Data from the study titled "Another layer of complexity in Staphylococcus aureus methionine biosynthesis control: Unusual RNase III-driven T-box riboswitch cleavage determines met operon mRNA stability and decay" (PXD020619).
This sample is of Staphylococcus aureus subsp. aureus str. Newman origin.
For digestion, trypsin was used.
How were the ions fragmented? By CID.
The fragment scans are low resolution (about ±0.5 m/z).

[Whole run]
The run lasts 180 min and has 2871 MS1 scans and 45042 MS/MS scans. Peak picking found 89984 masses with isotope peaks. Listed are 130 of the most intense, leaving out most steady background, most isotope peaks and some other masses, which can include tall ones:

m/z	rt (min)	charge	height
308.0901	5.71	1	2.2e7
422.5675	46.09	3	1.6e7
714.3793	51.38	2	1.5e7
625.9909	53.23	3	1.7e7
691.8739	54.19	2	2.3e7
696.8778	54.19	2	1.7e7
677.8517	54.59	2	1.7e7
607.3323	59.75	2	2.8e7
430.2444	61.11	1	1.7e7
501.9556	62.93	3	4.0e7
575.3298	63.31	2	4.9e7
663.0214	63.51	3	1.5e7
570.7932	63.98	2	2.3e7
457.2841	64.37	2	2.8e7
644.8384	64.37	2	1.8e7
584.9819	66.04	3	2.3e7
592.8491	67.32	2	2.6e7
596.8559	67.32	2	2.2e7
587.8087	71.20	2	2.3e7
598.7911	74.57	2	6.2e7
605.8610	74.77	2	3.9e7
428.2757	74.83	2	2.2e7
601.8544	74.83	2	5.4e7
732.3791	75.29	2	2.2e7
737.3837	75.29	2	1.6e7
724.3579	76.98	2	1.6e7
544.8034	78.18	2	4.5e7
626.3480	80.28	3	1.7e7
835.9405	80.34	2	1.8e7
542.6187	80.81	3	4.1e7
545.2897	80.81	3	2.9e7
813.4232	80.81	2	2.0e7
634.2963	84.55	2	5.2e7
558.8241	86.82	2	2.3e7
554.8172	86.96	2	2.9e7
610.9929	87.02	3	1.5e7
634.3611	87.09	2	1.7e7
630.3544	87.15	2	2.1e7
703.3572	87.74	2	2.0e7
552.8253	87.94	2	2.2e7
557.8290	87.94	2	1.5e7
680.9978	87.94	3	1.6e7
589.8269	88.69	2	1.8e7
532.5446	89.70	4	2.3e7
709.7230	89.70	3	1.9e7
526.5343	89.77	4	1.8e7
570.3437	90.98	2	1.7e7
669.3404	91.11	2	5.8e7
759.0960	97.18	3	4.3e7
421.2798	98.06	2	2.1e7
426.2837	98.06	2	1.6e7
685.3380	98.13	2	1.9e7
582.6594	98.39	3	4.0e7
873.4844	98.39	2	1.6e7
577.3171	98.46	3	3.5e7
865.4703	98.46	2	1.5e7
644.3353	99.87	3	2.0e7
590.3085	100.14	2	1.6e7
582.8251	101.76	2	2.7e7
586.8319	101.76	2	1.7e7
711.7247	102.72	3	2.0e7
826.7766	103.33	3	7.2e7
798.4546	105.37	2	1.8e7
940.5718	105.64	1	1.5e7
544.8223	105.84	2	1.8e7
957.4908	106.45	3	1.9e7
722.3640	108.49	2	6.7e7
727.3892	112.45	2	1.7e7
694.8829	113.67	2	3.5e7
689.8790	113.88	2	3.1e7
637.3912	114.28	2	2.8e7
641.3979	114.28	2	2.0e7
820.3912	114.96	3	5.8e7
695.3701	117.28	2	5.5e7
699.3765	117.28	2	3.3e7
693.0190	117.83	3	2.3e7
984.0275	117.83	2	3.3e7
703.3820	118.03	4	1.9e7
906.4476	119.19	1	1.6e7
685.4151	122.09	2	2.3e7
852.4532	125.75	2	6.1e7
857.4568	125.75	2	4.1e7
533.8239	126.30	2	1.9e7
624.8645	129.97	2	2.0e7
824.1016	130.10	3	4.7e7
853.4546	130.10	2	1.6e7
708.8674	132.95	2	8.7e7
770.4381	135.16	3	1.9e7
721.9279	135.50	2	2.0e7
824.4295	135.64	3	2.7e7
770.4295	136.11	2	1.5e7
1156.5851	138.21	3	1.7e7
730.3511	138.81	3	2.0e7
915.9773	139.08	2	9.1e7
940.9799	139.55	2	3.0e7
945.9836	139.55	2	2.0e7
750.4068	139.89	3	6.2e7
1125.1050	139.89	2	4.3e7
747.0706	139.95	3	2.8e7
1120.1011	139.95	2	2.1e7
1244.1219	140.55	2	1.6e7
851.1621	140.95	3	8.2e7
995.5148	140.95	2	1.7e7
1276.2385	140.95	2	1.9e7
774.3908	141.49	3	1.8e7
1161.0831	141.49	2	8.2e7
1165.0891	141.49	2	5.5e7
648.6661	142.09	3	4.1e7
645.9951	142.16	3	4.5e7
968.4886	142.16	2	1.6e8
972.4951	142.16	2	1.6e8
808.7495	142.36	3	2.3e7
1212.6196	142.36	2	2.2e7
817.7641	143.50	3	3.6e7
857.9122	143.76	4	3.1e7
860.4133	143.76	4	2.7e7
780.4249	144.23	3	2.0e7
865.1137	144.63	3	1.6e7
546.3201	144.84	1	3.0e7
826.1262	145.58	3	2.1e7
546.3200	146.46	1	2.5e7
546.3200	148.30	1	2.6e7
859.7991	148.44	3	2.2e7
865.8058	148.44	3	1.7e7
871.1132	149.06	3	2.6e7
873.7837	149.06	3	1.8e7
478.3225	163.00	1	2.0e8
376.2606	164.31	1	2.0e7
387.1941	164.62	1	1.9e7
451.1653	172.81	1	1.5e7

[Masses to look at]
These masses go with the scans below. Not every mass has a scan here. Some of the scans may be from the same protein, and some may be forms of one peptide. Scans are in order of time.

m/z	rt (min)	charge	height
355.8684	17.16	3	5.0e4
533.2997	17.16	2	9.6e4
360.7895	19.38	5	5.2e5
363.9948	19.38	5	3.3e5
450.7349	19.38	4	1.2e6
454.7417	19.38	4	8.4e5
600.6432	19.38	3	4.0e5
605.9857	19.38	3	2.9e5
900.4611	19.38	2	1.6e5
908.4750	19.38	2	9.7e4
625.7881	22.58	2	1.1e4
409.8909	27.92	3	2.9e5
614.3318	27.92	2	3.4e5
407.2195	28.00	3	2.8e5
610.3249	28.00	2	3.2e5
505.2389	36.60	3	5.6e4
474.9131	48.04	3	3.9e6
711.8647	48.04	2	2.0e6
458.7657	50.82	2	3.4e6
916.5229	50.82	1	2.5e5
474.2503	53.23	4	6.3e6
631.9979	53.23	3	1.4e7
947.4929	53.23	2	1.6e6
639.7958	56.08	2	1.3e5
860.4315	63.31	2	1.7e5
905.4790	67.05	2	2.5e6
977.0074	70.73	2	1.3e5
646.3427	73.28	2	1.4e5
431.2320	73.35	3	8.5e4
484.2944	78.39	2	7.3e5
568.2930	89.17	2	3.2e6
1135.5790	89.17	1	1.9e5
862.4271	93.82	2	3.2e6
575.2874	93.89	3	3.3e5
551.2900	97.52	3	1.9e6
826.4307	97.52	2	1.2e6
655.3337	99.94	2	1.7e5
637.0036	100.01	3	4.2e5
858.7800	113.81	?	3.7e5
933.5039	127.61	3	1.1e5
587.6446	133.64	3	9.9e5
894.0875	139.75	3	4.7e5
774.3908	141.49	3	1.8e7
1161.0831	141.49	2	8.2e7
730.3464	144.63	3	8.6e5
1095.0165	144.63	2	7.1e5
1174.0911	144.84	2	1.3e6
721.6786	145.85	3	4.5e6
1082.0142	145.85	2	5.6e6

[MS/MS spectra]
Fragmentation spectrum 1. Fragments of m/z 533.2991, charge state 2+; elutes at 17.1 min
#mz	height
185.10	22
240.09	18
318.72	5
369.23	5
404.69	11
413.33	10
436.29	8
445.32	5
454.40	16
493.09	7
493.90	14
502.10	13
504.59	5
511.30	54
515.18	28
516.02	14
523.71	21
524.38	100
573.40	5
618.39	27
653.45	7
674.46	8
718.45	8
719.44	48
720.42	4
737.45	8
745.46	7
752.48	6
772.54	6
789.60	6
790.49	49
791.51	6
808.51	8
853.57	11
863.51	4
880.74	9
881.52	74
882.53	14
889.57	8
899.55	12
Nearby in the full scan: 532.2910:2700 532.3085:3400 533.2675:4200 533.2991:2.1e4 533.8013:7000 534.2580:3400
Suggested sequence: GTVATGR[+10.0083]VER[+10.0083]
Estimated confidence: very strong, 99%
Could also be: n/a
Fragment ions:
185.10	y1
240.09	b3-H2O
369.23	y6++
404.69	y7++
413.33	y3
445.32	y8-H2O++
454.40	y8++
524.38	precursor-H2O++
618.39	y5-H2O
653.45	b7
737.45	y6
752.48	b8
808.51	y7
853.57	a9
863.51	b9-H2O
881.52	b9
882.53	b9 M+1
889.57	y8-H2O

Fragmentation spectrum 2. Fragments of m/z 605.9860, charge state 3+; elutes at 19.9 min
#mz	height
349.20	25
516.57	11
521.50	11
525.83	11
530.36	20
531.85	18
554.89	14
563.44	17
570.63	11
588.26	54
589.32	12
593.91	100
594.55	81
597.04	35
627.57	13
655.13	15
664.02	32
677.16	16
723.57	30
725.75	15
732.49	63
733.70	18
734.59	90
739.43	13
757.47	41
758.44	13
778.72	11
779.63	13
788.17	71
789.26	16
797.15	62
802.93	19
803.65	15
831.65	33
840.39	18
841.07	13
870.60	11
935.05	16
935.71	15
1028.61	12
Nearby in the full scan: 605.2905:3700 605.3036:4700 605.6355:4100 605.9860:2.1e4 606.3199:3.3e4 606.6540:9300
Suggested sequence: SK[+8.0142]EHANIGTIGHVDHGK[+8.0142]
Estimated confidence: very strong, 99%
Could also be: n/a
Fragment ions:
349.20	y3
521.50	b10-H2O++
530.36	b10++
531.85	y15+++
554.89	b16+++
563.44	y5
627.57	b12++
664.02	y13++
677.16	b13++
723.57	y14-H2O++
732.49	y14++
734.59	b14++
739.43	y7-H2O
757.47	y7
758.44	y7 M+1
797.15	y15++
802.93	b15++
831.65	b16++
870.60	y8
1028.61	y10

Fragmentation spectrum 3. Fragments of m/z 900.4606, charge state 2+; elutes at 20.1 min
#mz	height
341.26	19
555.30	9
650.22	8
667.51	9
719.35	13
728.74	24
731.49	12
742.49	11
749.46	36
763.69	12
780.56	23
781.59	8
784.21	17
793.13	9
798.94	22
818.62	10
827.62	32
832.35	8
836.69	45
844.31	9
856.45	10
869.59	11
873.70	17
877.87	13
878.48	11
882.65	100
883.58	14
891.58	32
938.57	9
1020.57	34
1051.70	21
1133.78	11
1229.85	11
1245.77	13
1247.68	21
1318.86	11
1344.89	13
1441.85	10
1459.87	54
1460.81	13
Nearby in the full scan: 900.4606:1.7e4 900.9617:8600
Suggested sequence: SKEHANIGTIGHVDHGK
Estimated confidence: very strong, 99%
Could also be: n/a
Fragment ions:
341.26	y3
555.30	y5
650.22	b6-NH3
667.51	b6
728.74	y14++
731.49	y7-H2O
749.46	y7
780.56	b7
781.59	b7 M+1
784.21	y15-H2O++
793.13	y15++
827.62	b16++
891.58	precursor-H2O++
938.57	b9
1020.57	y10
1051.70	b10
1133.78	y11
1229.85	y12-H2O
1245.77	b12
1247.68	y12
1318.86	y13
1344.89	b13
1441.85	b14-H2O
1459.87	b14
1460.81	b14 M+1

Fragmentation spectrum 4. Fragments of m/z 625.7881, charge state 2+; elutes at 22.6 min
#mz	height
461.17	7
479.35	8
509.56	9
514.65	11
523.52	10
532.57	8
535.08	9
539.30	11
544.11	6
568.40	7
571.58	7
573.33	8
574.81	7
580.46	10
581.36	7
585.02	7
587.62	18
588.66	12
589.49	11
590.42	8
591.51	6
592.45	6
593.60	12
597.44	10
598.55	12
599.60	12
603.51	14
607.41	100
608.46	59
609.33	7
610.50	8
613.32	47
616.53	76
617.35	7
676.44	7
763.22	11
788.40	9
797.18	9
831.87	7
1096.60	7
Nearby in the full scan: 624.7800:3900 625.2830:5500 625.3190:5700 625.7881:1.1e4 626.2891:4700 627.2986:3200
Suggested sequence: not identified

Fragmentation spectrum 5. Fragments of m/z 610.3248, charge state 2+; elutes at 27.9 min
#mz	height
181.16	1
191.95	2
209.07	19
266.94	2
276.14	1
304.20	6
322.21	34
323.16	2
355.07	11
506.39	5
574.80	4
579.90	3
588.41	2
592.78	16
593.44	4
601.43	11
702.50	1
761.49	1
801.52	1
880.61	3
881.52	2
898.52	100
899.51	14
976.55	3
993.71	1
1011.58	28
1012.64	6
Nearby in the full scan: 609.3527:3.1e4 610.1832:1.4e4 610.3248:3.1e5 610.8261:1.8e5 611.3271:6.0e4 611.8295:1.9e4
Suggested sequence: AHLPVNENTPK
Estimated confidence: very strong, 99%
Could also be: n/a
Fragment ions:
181.16	a2
209.07	b2
304.20	b3-H2O
322.21	b3
506.39	y9++
574.80	y10++
601.43	precursor-H2O++
761.49	b7
880.61	y8-H2O
898.52	y8
899.51	y8 M+1
976.55	b9
1011.58	y9
1012.64	y9 M+1

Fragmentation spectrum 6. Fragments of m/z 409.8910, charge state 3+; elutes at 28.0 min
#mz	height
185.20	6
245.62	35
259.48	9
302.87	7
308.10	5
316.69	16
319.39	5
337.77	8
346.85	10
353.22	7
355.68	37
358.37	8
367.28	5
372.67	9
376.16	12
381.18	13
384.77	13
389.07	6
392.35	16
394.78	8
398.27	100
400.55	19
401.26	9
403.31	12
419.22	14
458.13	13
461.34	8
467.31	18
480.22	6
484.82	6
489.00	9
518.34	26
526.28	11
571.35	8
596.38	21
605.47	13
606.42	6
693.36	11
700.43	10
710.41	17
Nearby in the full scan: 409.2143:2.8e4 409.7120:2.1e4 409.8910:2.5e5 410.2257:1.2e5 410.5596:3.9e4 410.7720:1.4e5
Suggested sequence: AHLPVNENTPK[+8.0142]
Estimated confidence: very strong, 99%
Could also be: n/a
Fragment ions:
316.69	b6++
346.85	y6-H2O++
353.22	y3
355.68	y6++
381.18	b7++
401.26	b4-H2O
419.22	b4
467.31	y4
489.00	b9++
518.34	b5
596.38	y5
693.36	y6-NH3
710.41	y6

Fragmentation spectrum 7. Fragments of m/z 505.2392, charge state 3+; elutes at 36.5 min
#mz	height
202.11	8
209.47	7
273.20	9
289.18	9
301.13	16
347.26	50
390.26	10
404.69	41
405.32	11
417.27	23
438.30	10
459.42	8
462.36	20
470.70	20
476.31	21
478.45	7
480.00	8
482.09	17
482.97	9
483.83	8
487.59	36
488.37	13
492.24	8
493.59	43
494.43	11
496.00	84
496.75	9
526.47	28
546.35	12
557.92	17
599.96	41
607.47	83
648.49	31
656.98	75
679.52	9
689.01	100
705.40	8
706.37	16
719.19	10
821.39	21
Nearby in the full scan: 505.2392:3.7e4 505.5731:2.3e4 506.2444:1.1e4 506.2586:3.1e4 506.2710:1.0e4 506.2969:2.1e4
Suggested sequence: SNNFKDDFEKNR
Estimated confidence: very strong, 99%
Could also be: n/a
Fragment ions:
202.11	b2
209.47	y3++
289.18	y2
347.26	y5++
404.69	y6++
417.27	y3
462.36	y7++
526.47	y8++
546.35	y4
599.96	y9++
656.98	y10++
706.37	b6
821.39	b7

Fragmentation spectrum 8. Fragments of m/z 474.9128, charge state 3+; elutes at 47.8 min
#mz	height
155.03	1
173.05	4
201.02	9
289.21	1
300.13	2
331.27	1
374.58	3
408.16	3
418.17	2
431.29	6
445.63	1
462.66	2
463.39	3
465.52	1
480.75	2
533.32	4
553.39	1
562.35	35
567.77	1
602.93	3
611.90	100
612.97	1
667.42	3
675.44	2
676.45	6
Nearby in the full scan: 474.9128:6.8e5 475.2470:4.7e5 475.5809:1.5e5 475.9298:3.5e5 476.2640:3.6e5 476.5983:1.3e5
Suggested sequence: AEVYVLSKDEGGR
Estimated confidence: very strong, 99%
Could also be: n/a
Fragment ions:
173.05	a2
201.02	b2
300.13	b3
374.58	y7++
431.29	y8++
463.39	b4
533.32	y5
562.35	b5 or y10++
602.93	y11-H2O++
611.90	y11++
667.42	y12-H2O++
675.44	b6
676.45	y12++

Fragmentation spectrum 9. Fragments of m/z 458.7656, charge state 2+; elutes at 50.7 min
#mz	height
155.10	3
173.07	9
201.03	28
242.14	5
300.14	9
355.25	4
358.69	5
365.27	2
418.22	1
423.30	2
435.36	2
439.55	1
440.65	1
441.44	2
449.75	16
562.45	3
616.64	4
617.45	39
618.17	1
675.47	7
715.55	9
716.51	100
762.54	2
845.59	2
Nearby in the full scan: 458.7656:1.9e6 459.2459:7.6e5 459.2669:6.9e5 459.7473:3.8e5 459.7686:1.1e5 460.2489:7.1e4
Compared with scan 8, the neutral mass is about 506.20 Da lighter. Recurring here: that scan's b2, b3 and b6. Shifted by that mass, divided by the ion's charge: scan 8's y11++ to 358.69 (y6++ here).
Suggested sequence: AEVYVLSK[+8.0142]
Estimated confidence: very strong, 99%
Could also be: n/a
Fragment ions:
155.10	y1
173.07	a2
201.03	b2
242.14	y2
300.14	b3
355.25	y3
358.69	y6++
449.75	precursor-H2O++
562.45	b5
617.45	y5
675.47	b6
716.51	y6
762.54	b7

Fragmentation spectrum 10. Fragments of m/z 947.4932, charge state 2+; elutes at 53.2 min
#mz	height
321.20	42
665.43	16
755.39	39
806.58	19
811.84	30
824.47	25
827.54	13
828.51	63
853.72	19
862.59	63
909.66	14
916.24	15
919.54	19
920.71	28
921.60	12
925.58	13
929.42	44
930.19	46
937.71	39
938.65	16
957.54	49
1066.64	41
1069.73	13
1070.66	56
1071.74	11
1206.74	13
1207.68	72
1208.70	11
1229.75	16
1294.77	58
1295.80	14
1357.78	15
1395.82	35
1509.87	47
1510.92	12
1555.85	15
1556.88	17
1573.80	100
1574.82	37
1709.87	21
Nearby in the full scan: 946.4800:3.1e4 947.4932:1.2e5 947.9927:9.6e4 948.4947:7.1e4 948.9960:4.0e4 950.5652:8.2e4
Suggested sequence: GITINTSHIEYQTDK[+8.0142]R[+10.0083]
Estimated confidence: very strong, 99%
Could also be: n/a
Fragment ions:
321.20	y2
665.43	y5
755.39	y12++
806.58	b8-H2O
824.47	b8
828.51	y6
853.72	y14-H2O++
862.59	y14++
919.54	b9-H2O
920.71	b9-NH3
921.60	b9-NH3 M+1
937.71	b9
957.54	y7
1066.64	b10
1070.66	y8
1071.74	y8 M+1
1207.68	y9
1208.70	y9 M+1
1229.75	b11
1294.77	y10
1295.80	y10 M+1
1357.78	b12
1395.82	y11
1509.87	y12
1510.92	y12 M+1
1555.85	b14-H2O
1556.88	b14-NH3
1573.80	b14
1574.82	b14 M+1
1709.87	b15

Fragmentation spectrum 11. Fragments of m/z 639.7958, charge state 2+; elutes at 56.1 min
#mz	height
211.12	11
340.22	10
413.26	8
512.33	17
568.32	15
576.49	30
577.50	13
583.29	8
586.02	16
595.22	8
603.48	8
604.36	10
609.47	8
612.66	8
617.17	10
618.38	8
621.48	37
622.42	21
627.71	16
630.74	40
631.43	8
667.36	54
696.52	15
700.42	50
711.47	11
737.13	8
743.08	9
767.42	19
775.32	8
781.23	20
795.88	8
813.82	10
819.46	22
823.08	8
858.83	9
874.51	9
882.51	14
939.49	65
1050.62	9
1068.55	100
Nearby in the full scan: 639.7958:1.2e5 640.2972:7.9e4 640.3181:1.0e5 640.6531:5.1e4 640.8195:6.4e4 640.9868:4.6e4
Suggested sequence: [+26.0157]-ALEGDAQYEEK
Estimated confidence: weak, 55%
Could also be: n/a
Fragment ions:
211.12	b2
340.22	b3
512.33	b5
568.32	y4
583.29	b6
630.74	precursor-H2O++
696.52	y5
711.47	b7
767.42	y6
874.51	b8
882.51	y7
939.49	y8
1050.62	y9-H2O
1068.55	y9

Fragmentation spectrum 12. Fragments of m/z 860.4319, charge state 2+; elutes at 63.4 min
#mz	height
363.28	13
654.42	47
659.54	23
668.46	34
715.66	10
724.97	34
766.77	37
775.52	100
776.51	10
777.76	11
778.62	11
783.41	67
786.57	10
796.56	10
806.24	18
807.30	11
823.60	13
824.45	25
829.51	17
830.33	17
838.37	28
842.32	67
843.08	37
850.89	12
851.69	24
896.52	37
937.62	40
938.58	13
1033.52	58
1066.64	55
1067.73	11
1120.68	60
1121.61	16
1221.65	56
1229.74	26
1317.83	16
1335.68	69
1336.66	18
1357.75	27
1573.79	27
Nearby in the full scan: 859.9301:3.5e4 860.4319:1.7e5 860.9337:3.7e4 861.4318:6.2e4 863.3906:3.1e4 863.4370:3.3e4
Against scan 10, this peptide measures about 174.12 Da lighter. Recurring here: that scan's b8, b9, b10, b11, b12 and b14. Moved by the same mass: scan 10's y6 to 654.42 (y5 here), y7 to 783.41 (y6 here), y8 to 896.52 (y7 here), y9 to 1033.52 (y8 here), y10 to 1120.68 (y9 here).
Suggested sequence: GITINTSHIEYQTDK
Estimated confidence: very strong, 99%
Could also be: n/a
Fragment ions:
363.28	y3
654.42	y5
659.54	y11-H2O++ or a7
668.46	y11++
724.97	y12++
775.52	y13++
783.41	y6
824.45	b8
851.69	precursor-H2O++
896.52	y7
937.62	b9
938.58	b9 M+1
1033.52	y8
1066.64	b10
1067.73	b10 M+1
1120.68	y9
1121.61	y9 M+1
1221.65	y10
1229.74	b11
1335.68	y11
1336.66	y11 M+1
1357.75	b12
1573.79	b14

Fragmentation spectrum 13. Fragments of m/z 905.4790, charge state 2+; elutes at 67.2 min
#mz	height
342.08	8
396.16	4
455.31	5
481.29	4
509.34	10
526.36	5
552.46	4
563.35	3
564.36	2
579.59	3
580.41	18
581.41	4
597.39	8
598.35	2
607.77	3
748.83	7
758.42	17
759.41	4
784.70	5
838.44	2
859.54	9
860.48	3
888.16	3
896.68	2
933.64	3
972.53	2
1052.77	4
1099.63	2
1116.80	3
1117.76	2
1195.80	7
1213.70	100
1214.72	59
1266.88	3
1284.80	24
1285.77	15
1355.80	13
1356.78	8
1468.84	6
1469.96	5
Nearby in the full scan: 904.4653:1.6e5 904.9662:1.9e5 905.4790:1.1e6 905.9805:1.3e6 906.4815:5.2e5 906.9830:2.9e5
Suggested sequence: [+57.0215]-GQVLAAPGSITPHTEFK
Estimated confidence: weak, 55%
Could also be: n/a
Fragment ions:
342.08	b3
455.31	b4
509.34	b5-NH3
526.36	b5
580.41	b6-NH3
581.41	b6-NH3 M+1
597.39	b6
598.35	b6 M+1
758.42	y6
759.41	y6 M+1
784.70	y15++
838.44	b9
859.54	y7
860.48	y7 M+1
896.68	precursor-H2O++
933.64	b10-H2O
972.53	y8
1052.77	b11
1099.63	y10-NH3
1195.80	y11-H2O
1213.70	y11
1214.72	y11 M+1
1284.80	y12
1285.77	y12 M+1
1355.80	y13
1356.78	y13 M+1
1468.84	y14
1469.96	y14 M+1

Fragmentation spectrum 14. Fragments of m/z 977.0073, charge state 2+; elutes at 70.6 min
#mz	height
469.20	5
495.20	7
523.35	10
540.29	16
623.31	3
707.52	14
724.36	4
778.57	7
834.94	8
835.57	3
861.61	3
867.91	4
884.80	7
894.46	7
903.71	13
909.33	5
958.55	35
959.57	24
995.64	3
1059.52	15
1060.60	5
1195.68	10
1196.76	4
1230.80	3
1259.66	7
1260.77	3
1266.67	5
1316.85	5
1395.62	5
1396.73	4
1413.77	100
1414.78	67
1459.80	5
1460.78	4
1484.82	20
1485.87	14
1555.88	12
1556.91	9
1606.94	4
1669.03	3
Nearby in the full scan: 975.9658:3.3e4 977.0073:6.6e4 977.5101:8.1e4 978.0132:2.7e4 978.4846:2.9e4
Suggested sequence: GQVLAAPGSITPHTEFKAE
Estimated confidence: very strong, 99%
Could also be: n/a
Fragment ions:
469.20	b5
523.35	b6-NH3
540.29	b6
623.31	y5
707.52	y13++
724.36	y6
778.57	y15++
834.94	y16++
861.61	y7
884.80	y17++
894.46	b10
903.71	b18++
958.55	y8
959.57	y8 M+1
995.64	b11
1059.52	y9
1060.60	y9 M+1
1259.66	y11
1260.77	y11 M+1
1395.62	y13-H2O
1413.77	y13
1414.78	y13 M+1
1459.80	b15
1460.78	b15 M+1
1484.82	y14
1485.87	y14 M+1
1555.88	y15
1556.91	y15 M+1
1606.94	b16
1669.03	y16

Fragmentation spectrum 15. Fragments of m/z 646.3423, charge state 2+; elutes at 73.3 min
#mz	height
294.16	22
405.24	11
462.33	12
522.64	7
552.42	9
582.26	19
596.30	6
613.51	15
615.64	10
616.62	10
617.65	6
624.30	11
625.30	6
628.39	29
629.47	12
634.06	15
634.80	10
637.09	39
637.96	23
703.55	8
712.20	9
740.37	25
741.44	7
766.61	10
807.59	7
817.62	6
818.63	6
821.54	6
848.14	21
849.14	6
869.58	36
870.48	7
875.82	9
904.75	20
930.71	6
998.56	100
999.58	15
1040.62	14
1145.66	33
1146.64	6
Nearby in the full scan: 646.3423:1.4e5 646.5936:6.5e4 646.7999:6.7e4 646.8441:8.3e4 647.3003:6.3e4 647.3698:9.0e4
Suggested sequence: RWQGLVEEFK
Estimated confidence: very strong, 98%
Could also be: n/a
Fragment ions:
294.16	y2
405.24	y3-H2O
552.42	y4
624.30	b5-NH3
637.09	precursor-H2O++
740.37	b6
741.44	b6 M+1
821.54	y7
869.58	b7
870.48	b7 M+1
998.56	b8
999.58	b8 M+1
1145.66	b9
1146.64	b9 M+1

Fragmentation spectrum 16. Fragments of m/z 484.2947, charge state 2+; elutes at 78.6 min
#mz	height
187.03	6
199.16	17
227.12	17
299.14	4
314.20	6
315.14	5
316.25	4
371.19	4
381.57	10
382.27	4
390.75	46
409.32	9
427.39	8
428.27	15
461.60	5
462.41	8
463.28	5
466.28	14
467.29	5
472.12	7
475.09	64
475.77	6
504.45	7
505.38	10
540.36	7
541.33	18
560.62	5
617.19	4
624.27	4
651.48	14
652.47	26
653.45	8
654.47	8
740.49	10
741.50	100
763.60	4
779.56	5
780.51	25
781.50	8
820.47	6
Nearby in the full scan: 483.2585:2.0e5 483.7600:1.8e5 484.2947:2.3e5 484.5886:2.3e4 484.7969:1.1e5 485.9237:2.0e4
Suggested sequence: IITIVNER[+10.0083]
Estimated confidence: moderate, 75%
Could also be: IITVINER[+10.0083] [very weak, 15%]
These differ by one swap of neighbours.
Fragment ions (best match):
199.16	a2
227.12	b2
314.20	y2
428.27	y3
475.09	precursor-H2O++
540.36	b5
654.47	b6
741.50	y6

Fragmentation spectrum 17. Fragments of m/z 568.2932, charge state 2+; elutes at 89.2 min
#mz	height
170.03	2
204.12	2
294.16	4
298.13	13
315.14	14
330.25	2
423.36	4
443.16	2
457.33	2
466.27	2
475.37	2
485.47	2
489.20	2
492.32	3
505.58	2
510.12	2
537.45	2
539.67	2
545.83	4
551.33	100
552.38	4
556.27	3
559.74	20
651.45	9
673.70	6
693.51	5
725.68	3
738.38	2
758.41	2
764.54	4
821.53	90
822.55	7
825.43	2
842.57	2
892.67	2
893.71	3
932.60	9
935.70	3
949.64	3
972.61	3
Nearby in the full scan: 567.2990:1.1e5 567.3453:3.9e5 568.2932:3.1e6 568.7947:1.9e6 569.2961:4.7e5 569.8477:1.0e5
Against scan 15, this peptide measures about 156.10 Da lighter. Recurring here: that scan's y2 and y7. Shifted by that mass: that scan's b8 to 842.57 (b7 here).
Suggested sequence: WQGLVEEFK
Estimated confidence: very strong, 99%
Could also be: n/a
Fragment ions:
294.16	y2
298.13	b2-NH3
315.14	b2
423.36	y3
475.37	y8++
485.47	b4
559.74	precursor-H2O++
651.45	y5
764.54	y6
821.53	y7
822.55	y7 M+1
825.43	b7-NH3
842.57	b7
932.60	y8-NH3
949.64	y8
972.61	b8-NH3

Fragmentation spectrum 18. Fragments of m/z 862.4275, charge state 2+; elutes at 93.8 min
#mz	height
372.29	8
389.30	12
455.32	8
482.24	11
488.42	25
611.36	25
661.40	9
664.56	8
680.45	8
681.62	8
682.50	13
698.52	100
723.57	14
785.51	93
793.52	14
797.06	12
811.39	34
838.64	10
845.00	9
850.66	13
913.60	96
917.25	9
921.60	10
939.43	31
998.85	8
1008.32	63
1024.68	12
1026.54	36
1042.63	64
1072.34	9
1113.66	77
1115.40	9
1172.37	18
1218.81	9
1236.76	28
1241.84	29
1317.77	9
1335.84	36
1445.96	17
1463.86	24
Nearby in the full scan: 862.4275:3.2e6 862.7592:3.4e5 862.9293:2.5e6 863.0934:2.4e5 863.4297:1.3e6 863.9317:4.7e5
Suggested sequence: MFGFQAEGASPIVQNK
Estimated confidence: very strong, 99%
Could also be: n/a
Fragment ions:
372.29	y3-NH3
389.30	y3
455.32	a4
488.42	y4
611.36	b5
664.56	b6-H2O
680.45	y6-H2O
682.50	b6
698.52	y6
723.57	y14++
785.51	y7
793.52	b7-H2O
797.06	y15++
811.39	b7
838.64	y8-H2O
913.60	y9
939.43	b9
1024.68	y10-H2O
1026.54	b10
1042.63	y10
1113.66	y11
1236.76	b12
1241.84	y12
1317.77	b13-H2O
1335.84	b13
1445.96	y14
1463.86	b14

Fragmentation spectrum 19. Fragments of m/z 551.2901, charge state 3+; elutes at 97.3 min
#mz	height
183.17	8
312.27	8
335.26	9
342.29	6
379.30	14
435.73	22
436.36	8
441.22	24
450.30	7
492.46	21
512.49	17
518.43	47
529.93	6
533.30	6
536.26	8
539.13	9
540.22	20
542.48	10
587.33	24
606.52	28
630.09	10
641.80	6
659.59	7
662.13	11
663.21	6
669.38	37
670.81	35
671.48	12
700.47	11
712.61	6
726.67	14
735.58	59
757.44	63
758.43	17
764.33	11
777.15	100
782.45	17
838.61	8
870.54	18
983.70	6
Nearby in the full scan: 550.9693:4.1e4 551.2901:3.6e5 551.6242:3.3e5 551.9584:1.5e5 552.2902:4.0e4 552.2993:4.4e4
Suggested sequence: [+26.0157]-VGEEVEIIGLHDTSK
Estimated confidence: strong, 85%
Could also be: n/a
Fragment ions:
183.17	b2
312.27	b3
335.26	y3
379.30	y7++
435.73	y8++
441.22	b4
450.30	y4
492.46	y9++
533.30	b10++
540.22	b5
587.33	y5
606.52	y11++
659.59	b12++
662.13	y12-H2O++
669.38	b6
670.81	y12++
700.47	y6
726.67	y13-H2O++
735.58	y13++
757.44	y7
758.43	y7 M+1
764.33	y14++ or b7-H2O
782.45	b7
870.54	y8
983.70	y9

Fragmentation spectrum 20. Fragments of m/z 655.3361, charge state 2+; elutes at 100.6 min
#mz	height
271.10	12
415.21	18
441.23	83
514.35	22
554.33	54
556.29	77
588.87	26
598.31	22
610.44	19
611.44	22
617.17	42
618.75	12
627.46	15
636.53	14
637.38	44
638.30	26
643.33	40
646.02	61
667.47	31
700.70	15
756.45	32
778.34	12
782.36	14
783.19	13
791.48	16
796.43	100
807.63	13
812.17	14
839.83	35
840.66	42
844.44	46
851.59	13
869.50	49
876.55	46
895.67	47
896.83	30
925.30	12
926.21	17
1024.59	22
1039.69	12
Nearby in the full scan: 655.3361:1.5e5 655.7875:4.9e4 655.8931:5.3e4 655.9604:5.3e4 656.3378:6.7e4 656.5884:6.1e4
Suggested sequence: VGEEVEIIGLHD
Estimated confidence: very strong, 99%
Could also be: n/a
Fragment ions:
271.10	y2
415.21	b4
441.23	y4
514.35	b5
554.33	y5
588.87	b11++
643.33	b6
646.02	precursor-H2O++
667.47	y6
756.45	b7
796.43	y7
869.50	b8
895.67	y8
896.83	y8 M+1
1024.59	y9
1039.69	b10

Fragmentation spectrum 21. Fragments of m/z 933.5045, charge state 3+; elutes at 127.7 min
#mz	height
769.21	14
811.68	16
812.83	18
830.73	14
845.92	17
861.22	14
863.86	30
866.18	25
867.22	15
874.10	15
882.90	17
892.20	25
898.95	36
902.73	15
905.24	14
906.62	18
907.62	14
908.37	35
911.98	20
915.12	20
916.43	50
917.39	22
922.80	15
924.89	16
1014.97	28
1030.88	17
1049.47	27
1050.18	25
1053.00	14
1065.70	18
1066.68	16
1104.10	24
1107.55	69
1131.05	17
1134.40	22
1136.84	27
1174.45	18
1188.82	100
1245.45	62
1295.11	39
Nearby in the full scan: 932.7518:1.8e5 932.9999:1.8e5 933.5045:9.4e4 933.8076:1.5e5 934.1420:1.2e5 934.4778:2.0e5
Suggested sequence: unknown

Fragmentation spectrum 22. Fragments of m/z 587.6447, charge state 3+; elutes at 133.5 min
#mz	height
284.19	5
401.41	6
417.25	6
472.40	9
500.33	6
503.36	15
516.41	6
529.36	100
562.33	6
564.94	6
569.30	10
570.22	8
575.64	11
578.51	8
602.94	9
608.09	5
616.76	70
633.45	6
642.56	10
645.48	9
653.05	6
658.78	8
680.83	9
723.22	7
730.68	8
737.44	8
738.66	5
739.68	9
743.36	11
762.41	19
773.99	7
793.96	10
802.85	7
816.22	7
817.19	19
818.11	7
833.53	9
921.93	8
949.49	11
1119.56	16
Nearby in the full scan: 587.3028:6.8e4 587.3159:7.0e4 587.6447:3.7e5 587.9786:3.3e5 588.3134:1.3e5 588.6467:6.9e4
Suggested sequence: [+57.0215]-LLDYAEAGDNIGALLR
Estimated confidence: moderate, 65%
Could also be: n/a
Fragment ions:
284.19	b2
401.41	y3
417.25	b7++
472.40	y4
500.33	y10++
503.36	b9++
529.36	y5
562.33	b4
564.94	y11++
608.09	b11-H2O++
616.76	b11++
633.45	b5
642.56	y6
645.48	b12++
680.83	b13++
737.44	b14++
739.68	y14++
762.41	b6
793.96	b15++
833.53	b7
1119.56	b10

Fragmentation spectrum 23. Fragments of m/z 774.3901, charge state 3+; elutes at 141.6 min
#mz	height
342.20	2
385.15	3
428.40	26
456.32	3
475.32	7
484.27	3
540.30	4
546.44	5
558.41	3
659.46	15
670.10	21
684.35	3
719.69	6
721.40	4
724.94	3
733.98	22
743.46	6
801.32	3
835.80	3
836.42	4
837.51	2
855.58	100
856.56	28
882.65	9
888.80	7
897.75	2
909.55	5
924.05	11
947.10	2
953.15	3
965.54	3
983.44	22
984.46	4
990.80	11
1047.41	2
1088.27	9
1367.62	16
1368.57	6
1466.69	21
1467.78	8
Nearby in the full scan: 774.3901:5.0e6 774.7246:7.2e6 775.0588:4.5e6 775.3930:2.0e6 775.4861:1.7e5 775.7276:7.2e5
Suggested sequence: DLLSEYDFPGDDVPVIAGSALK
Estimated confidence: very strong, 99%
Could also be: n/a
Fragment ions:
342.20	b3
428.40	y9++
475.32	y5
540.30	b5-H2O
546.44	y6
558.41	b5
659.46	y7
670.10	y14++
684.35	b12++
721.40	b6
724.94	b13-H2O++
733.98	b13++
743.46	y15++
836.42	b7
855.58	y9
856.56	y9 M+1
882.65	y17++
924.05	b17++
947.10	y18++
965.54	b8-H2O
983.44	b8
984.46	b8 M+1
990.80	y19++
1088.27	b21++
1367.62	b12
1368.57	b12 M+1
1466.69	b13

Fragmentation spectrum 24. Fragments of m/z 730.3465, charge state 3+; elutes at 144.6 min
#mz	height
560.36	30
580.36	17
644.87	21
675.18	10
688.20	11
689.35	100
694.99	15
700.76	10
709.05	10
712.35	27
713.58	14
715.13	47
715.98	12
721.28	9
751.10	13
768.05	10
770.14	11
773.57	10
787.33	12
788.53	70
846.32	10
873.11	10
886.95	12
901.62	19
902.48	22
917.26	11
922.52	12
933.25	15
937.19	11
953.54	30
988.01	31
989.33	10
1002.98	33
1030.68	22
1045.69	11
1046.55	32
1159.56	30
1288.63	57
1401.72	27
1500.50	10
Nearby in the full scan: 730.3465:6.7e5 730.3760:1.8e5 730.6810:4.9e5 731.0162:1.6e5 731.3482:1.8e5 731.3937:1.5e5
Suggested sequence: VDMVDDEELLELVEM[+15.9949]EVR[+10.0083]
Estimated confidence: very strong, 99%
Could also be: n/a
Fragment ions:
560.36	y4 or b5
580.36	b10++
644.87	b11++
689.35	y5
751.10	b13++
788.53	y6
873.11	y14++
901.62	y7
922.52	y15++
953.54	b16++
988.01	y16++
1002.98	b17++
1030.68	y8
1045.69	y17++
1046.55	b9
1159.56	b10
1288.63	b11
1401.72	b12

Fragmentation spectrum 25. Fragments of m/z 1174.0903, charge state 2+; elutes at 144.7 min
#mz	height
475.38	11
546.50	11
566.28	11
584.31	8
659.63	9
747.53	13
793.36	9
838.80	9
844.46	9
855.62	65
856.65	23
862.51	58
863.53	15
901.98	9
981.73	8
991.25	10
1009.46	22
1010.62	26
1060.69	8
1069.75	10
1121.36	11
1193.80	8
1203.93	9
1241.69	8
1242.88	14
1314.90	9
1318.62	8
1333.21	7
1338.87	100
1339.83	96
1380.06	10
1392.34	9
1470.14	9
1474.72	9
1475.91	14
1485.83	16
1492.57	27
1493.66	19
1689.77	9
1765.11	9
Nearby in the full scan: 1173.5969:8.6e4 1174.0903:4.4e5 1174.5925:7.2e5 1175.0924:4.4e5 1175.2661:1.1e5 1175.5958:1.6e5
Suggested sequence: [+26.0157]-DLLSEYDFPGDDVPVIAGSALK
Estimated confidence: weak, 40%
Could also be: n/a
Fragment ions:
475.38	y5
546.50	y6
566.28	b5-H2O
584.31	b5
659.63	y7
747.53	b6
844.46	b7-H2O
855.62	y9
856.65	y9 M+1
862.51	b7
863.53	b7 M+1
1009.46	b8
1069.75	y11
1241.69	y13
1338.87	y14
1339.83	y14 M+1
1474.72	b13-H2O
1485.83	y15
1492.57	b13
1493.66	b13 M+1

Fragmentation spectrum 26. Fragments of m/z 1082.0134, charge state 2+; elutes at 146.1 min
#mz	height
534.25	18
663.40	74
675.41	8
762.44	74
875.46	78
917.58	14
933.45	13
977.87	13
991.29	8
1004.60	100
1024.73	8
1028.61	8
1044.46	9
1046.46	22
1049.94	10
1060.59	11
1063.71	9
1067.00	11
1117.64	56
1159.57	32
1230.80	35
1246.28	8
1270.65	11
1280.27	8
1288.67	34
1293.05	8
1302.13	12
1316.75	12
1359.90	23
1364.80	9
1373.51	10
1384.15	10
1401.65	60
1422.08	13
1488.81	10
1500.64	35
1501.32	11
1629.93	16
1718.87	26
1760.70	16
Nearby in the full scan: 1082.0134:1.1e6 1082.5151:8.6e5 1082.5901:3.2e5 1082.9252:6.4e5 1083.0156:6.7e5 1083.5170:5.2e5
Relative to scan 24, the neutral mass is about 26.01 Da lighter. Shared peaks include scan 24's b9, b10, b11 and b12. Moved by the same mass: scan 24's y5 to 663.40, y6 to 762.44, y7 to 875.46, y8 to 1004.60.
Suggested sequence: VDMVDDEELLELVEMEVR
Estimated confidence: very strong, 99%
Could also be: n/a
Fragment ions:
534.25	y4
663.40	y5
675.41	b6
762.44	y6
875.46	y7
933.45	b8
1004.60	y8
1028.61	b9-H2O
1046.46	b9
1117.64	y9
1159.57	b10
1230.80	y10
1270.65	b11-H2O
1288.67	b11
1359.90	y11
1401.65	b12
1488.81	y12
1500.64	b13
1629.93	b14
1718.87	y14
1760.70	b15

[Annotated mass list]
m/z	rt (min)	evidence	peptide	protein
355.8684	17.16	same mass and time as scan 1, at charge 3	GTVATGR[+10.0083]VER[+10.0083]	tuf
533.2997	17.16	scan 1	GTVATGR[+10.0083]VER[+10.0083]	tuf
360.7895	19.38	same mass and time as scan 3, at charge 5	SKEHANIGTIGHVDHGK	tuf
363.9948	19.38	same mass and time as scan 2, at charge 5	SK[+8.0142]EHANIGTIGHVDHGK[+8.0142]	tuf
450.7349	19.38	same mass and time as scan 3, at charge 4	SKEHANIGTIGHVDHGK	tuf
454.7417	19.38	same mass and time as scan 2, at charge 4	SK[+8.0142]EHANIGTIGHVDHGK[+8.0142]	tuf
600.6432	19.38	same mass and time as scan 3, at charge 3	SKEHANIGTIGHVDHGK	tuf
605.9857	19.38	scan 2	SK[+8.0142]EHANIGTIGHVDHGK[+8.0142]	tuf
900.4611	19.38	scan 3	SKEHANIGTIGHVDHGK	tuf
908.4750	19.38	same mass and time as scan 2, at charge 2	SK[+8.0142]EHANIGTIGHVDHGK[+8.0142]	tuf
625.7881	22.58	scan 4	unlabelled	-
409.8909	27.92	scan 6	AHLPVNENTPK[+8.0142]	thrC
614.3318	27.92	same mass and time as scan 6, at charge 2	AHLPVNENTPK[+8.0142]	thrC
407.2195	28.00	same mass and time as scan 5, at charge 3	AHLPVNENTPK	thrC
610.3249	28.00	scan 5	AHLPVNENTPK	thrC
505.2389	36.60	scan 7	SNNFKDDFEKNR	ebpS
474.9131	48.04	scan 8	AEVYVLSKDEGGR	tuf
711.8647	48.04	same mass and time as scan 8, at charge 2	AEVYVLSKDEGGR	tuf
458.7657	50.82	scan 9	AEVYVLSK[+8.0142]	tuf
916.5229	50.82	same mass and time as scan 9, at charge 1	AEVYVLSK[+8.0142]	tuf
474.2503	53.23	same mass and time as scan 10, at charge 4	GITINTSHIEYQTDK[+8.0142]R[+10.0083]	tuf
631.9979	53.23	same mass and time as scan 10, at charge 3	GITINTSHIEYQTDK[+8.0142]R[+10.0083]	tuf
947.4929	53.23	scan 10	GITINTSHIEYQTDK[+8.0142]R[+10.0083]	tuf
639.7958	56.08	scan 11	[+26.0157]-ALEGDAQYEEK (uncertain)	tuf, if the peptide is right
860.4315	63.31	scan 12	GITINTSHIEYQTDK	tuf
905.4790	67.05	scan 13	[+57.0215]-GQVLAAPGSITPHTEFK (uncertain)	tuf, if the peptide is right
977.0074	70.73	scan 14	GQVLAAPGSITPHTEFKAE	tuf
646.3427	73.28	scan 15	RWQGLVEEFK	thrC
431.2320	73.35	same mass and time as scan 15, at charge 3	RWQGLVEEFK	thrC
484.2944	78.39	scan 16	IITIVNER[+10.0083] (uncertain)	mrnC, if the peptide is right
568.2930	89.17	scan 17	WQGLVEEFK	thrC
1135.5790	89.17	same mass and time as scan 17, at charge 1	WQGLVEEFK	thrC
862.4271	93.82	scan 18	MFGFQAEGASPIVQNK	thrC
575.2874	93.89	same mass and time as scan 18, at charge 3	MFGFQAEGASPIVQNK	thrC
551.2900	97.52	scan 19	[+26.0157]-VGEEVEIIGLHDTSK	tuf
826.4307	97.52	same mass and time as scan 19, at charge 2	[+26.0157]-VGEEVEIIGLHDTSK	tuf
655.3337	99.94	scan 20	VGEEVEIIGLHD	tuf
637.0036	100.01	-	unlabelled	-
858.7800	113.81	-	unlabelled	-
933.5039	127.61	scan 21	unlabelled	-
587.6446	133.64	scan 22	[+57.0215]-LLDYAEAGDNIGALLR (uncertain)	tuf, if the peptide is right
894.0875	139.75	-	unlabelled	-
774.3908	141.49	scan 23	DLLSEYDFPGDDVPVIAGSALK	tuf
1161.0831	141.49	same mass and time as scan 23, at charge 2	DLLSEYDFPGDDVPVIAGSALK	tuf
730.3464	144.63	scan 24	VDMVDDEELLELVEM[+15.9949]EVR[+10.0083]	tuf
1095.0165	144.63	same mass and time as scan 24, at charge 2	VDMVDDEELLELVEM[+15.9949]EVR[+10.0083]	tuf
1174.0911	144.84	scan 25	[+26.0157]-DLLSEYDFPGDDVPVIAGSALK (only a guess)	tuf, if the peptide is right
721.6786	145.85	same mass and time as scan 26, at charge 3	VDMVDDEELLELVEMEVR	tuf
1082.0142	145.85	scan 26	VDMVDDEELLELVEMEVR	tuf

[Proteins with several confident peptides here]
- Scans 1, 2, 3, 8, 9, 10, 12, 14, 19, 20, 23, 24 and 26: 11 peptides of Elongation factor Tu (tuf, A6QEK0). These scans cover residues 9-25, 60-75, 138-177, 225-234, 239-253 and 290-319 of its 394 residues. Scans 11, 13, 22 and 25 may belong here too.
- Scans 5, 6, 15, 17 and 18: 4 peptides of Threonine synthase (thrC, A0A0H3KG89). These scans cover residues 3-23 and 214-229 of its 353 residues.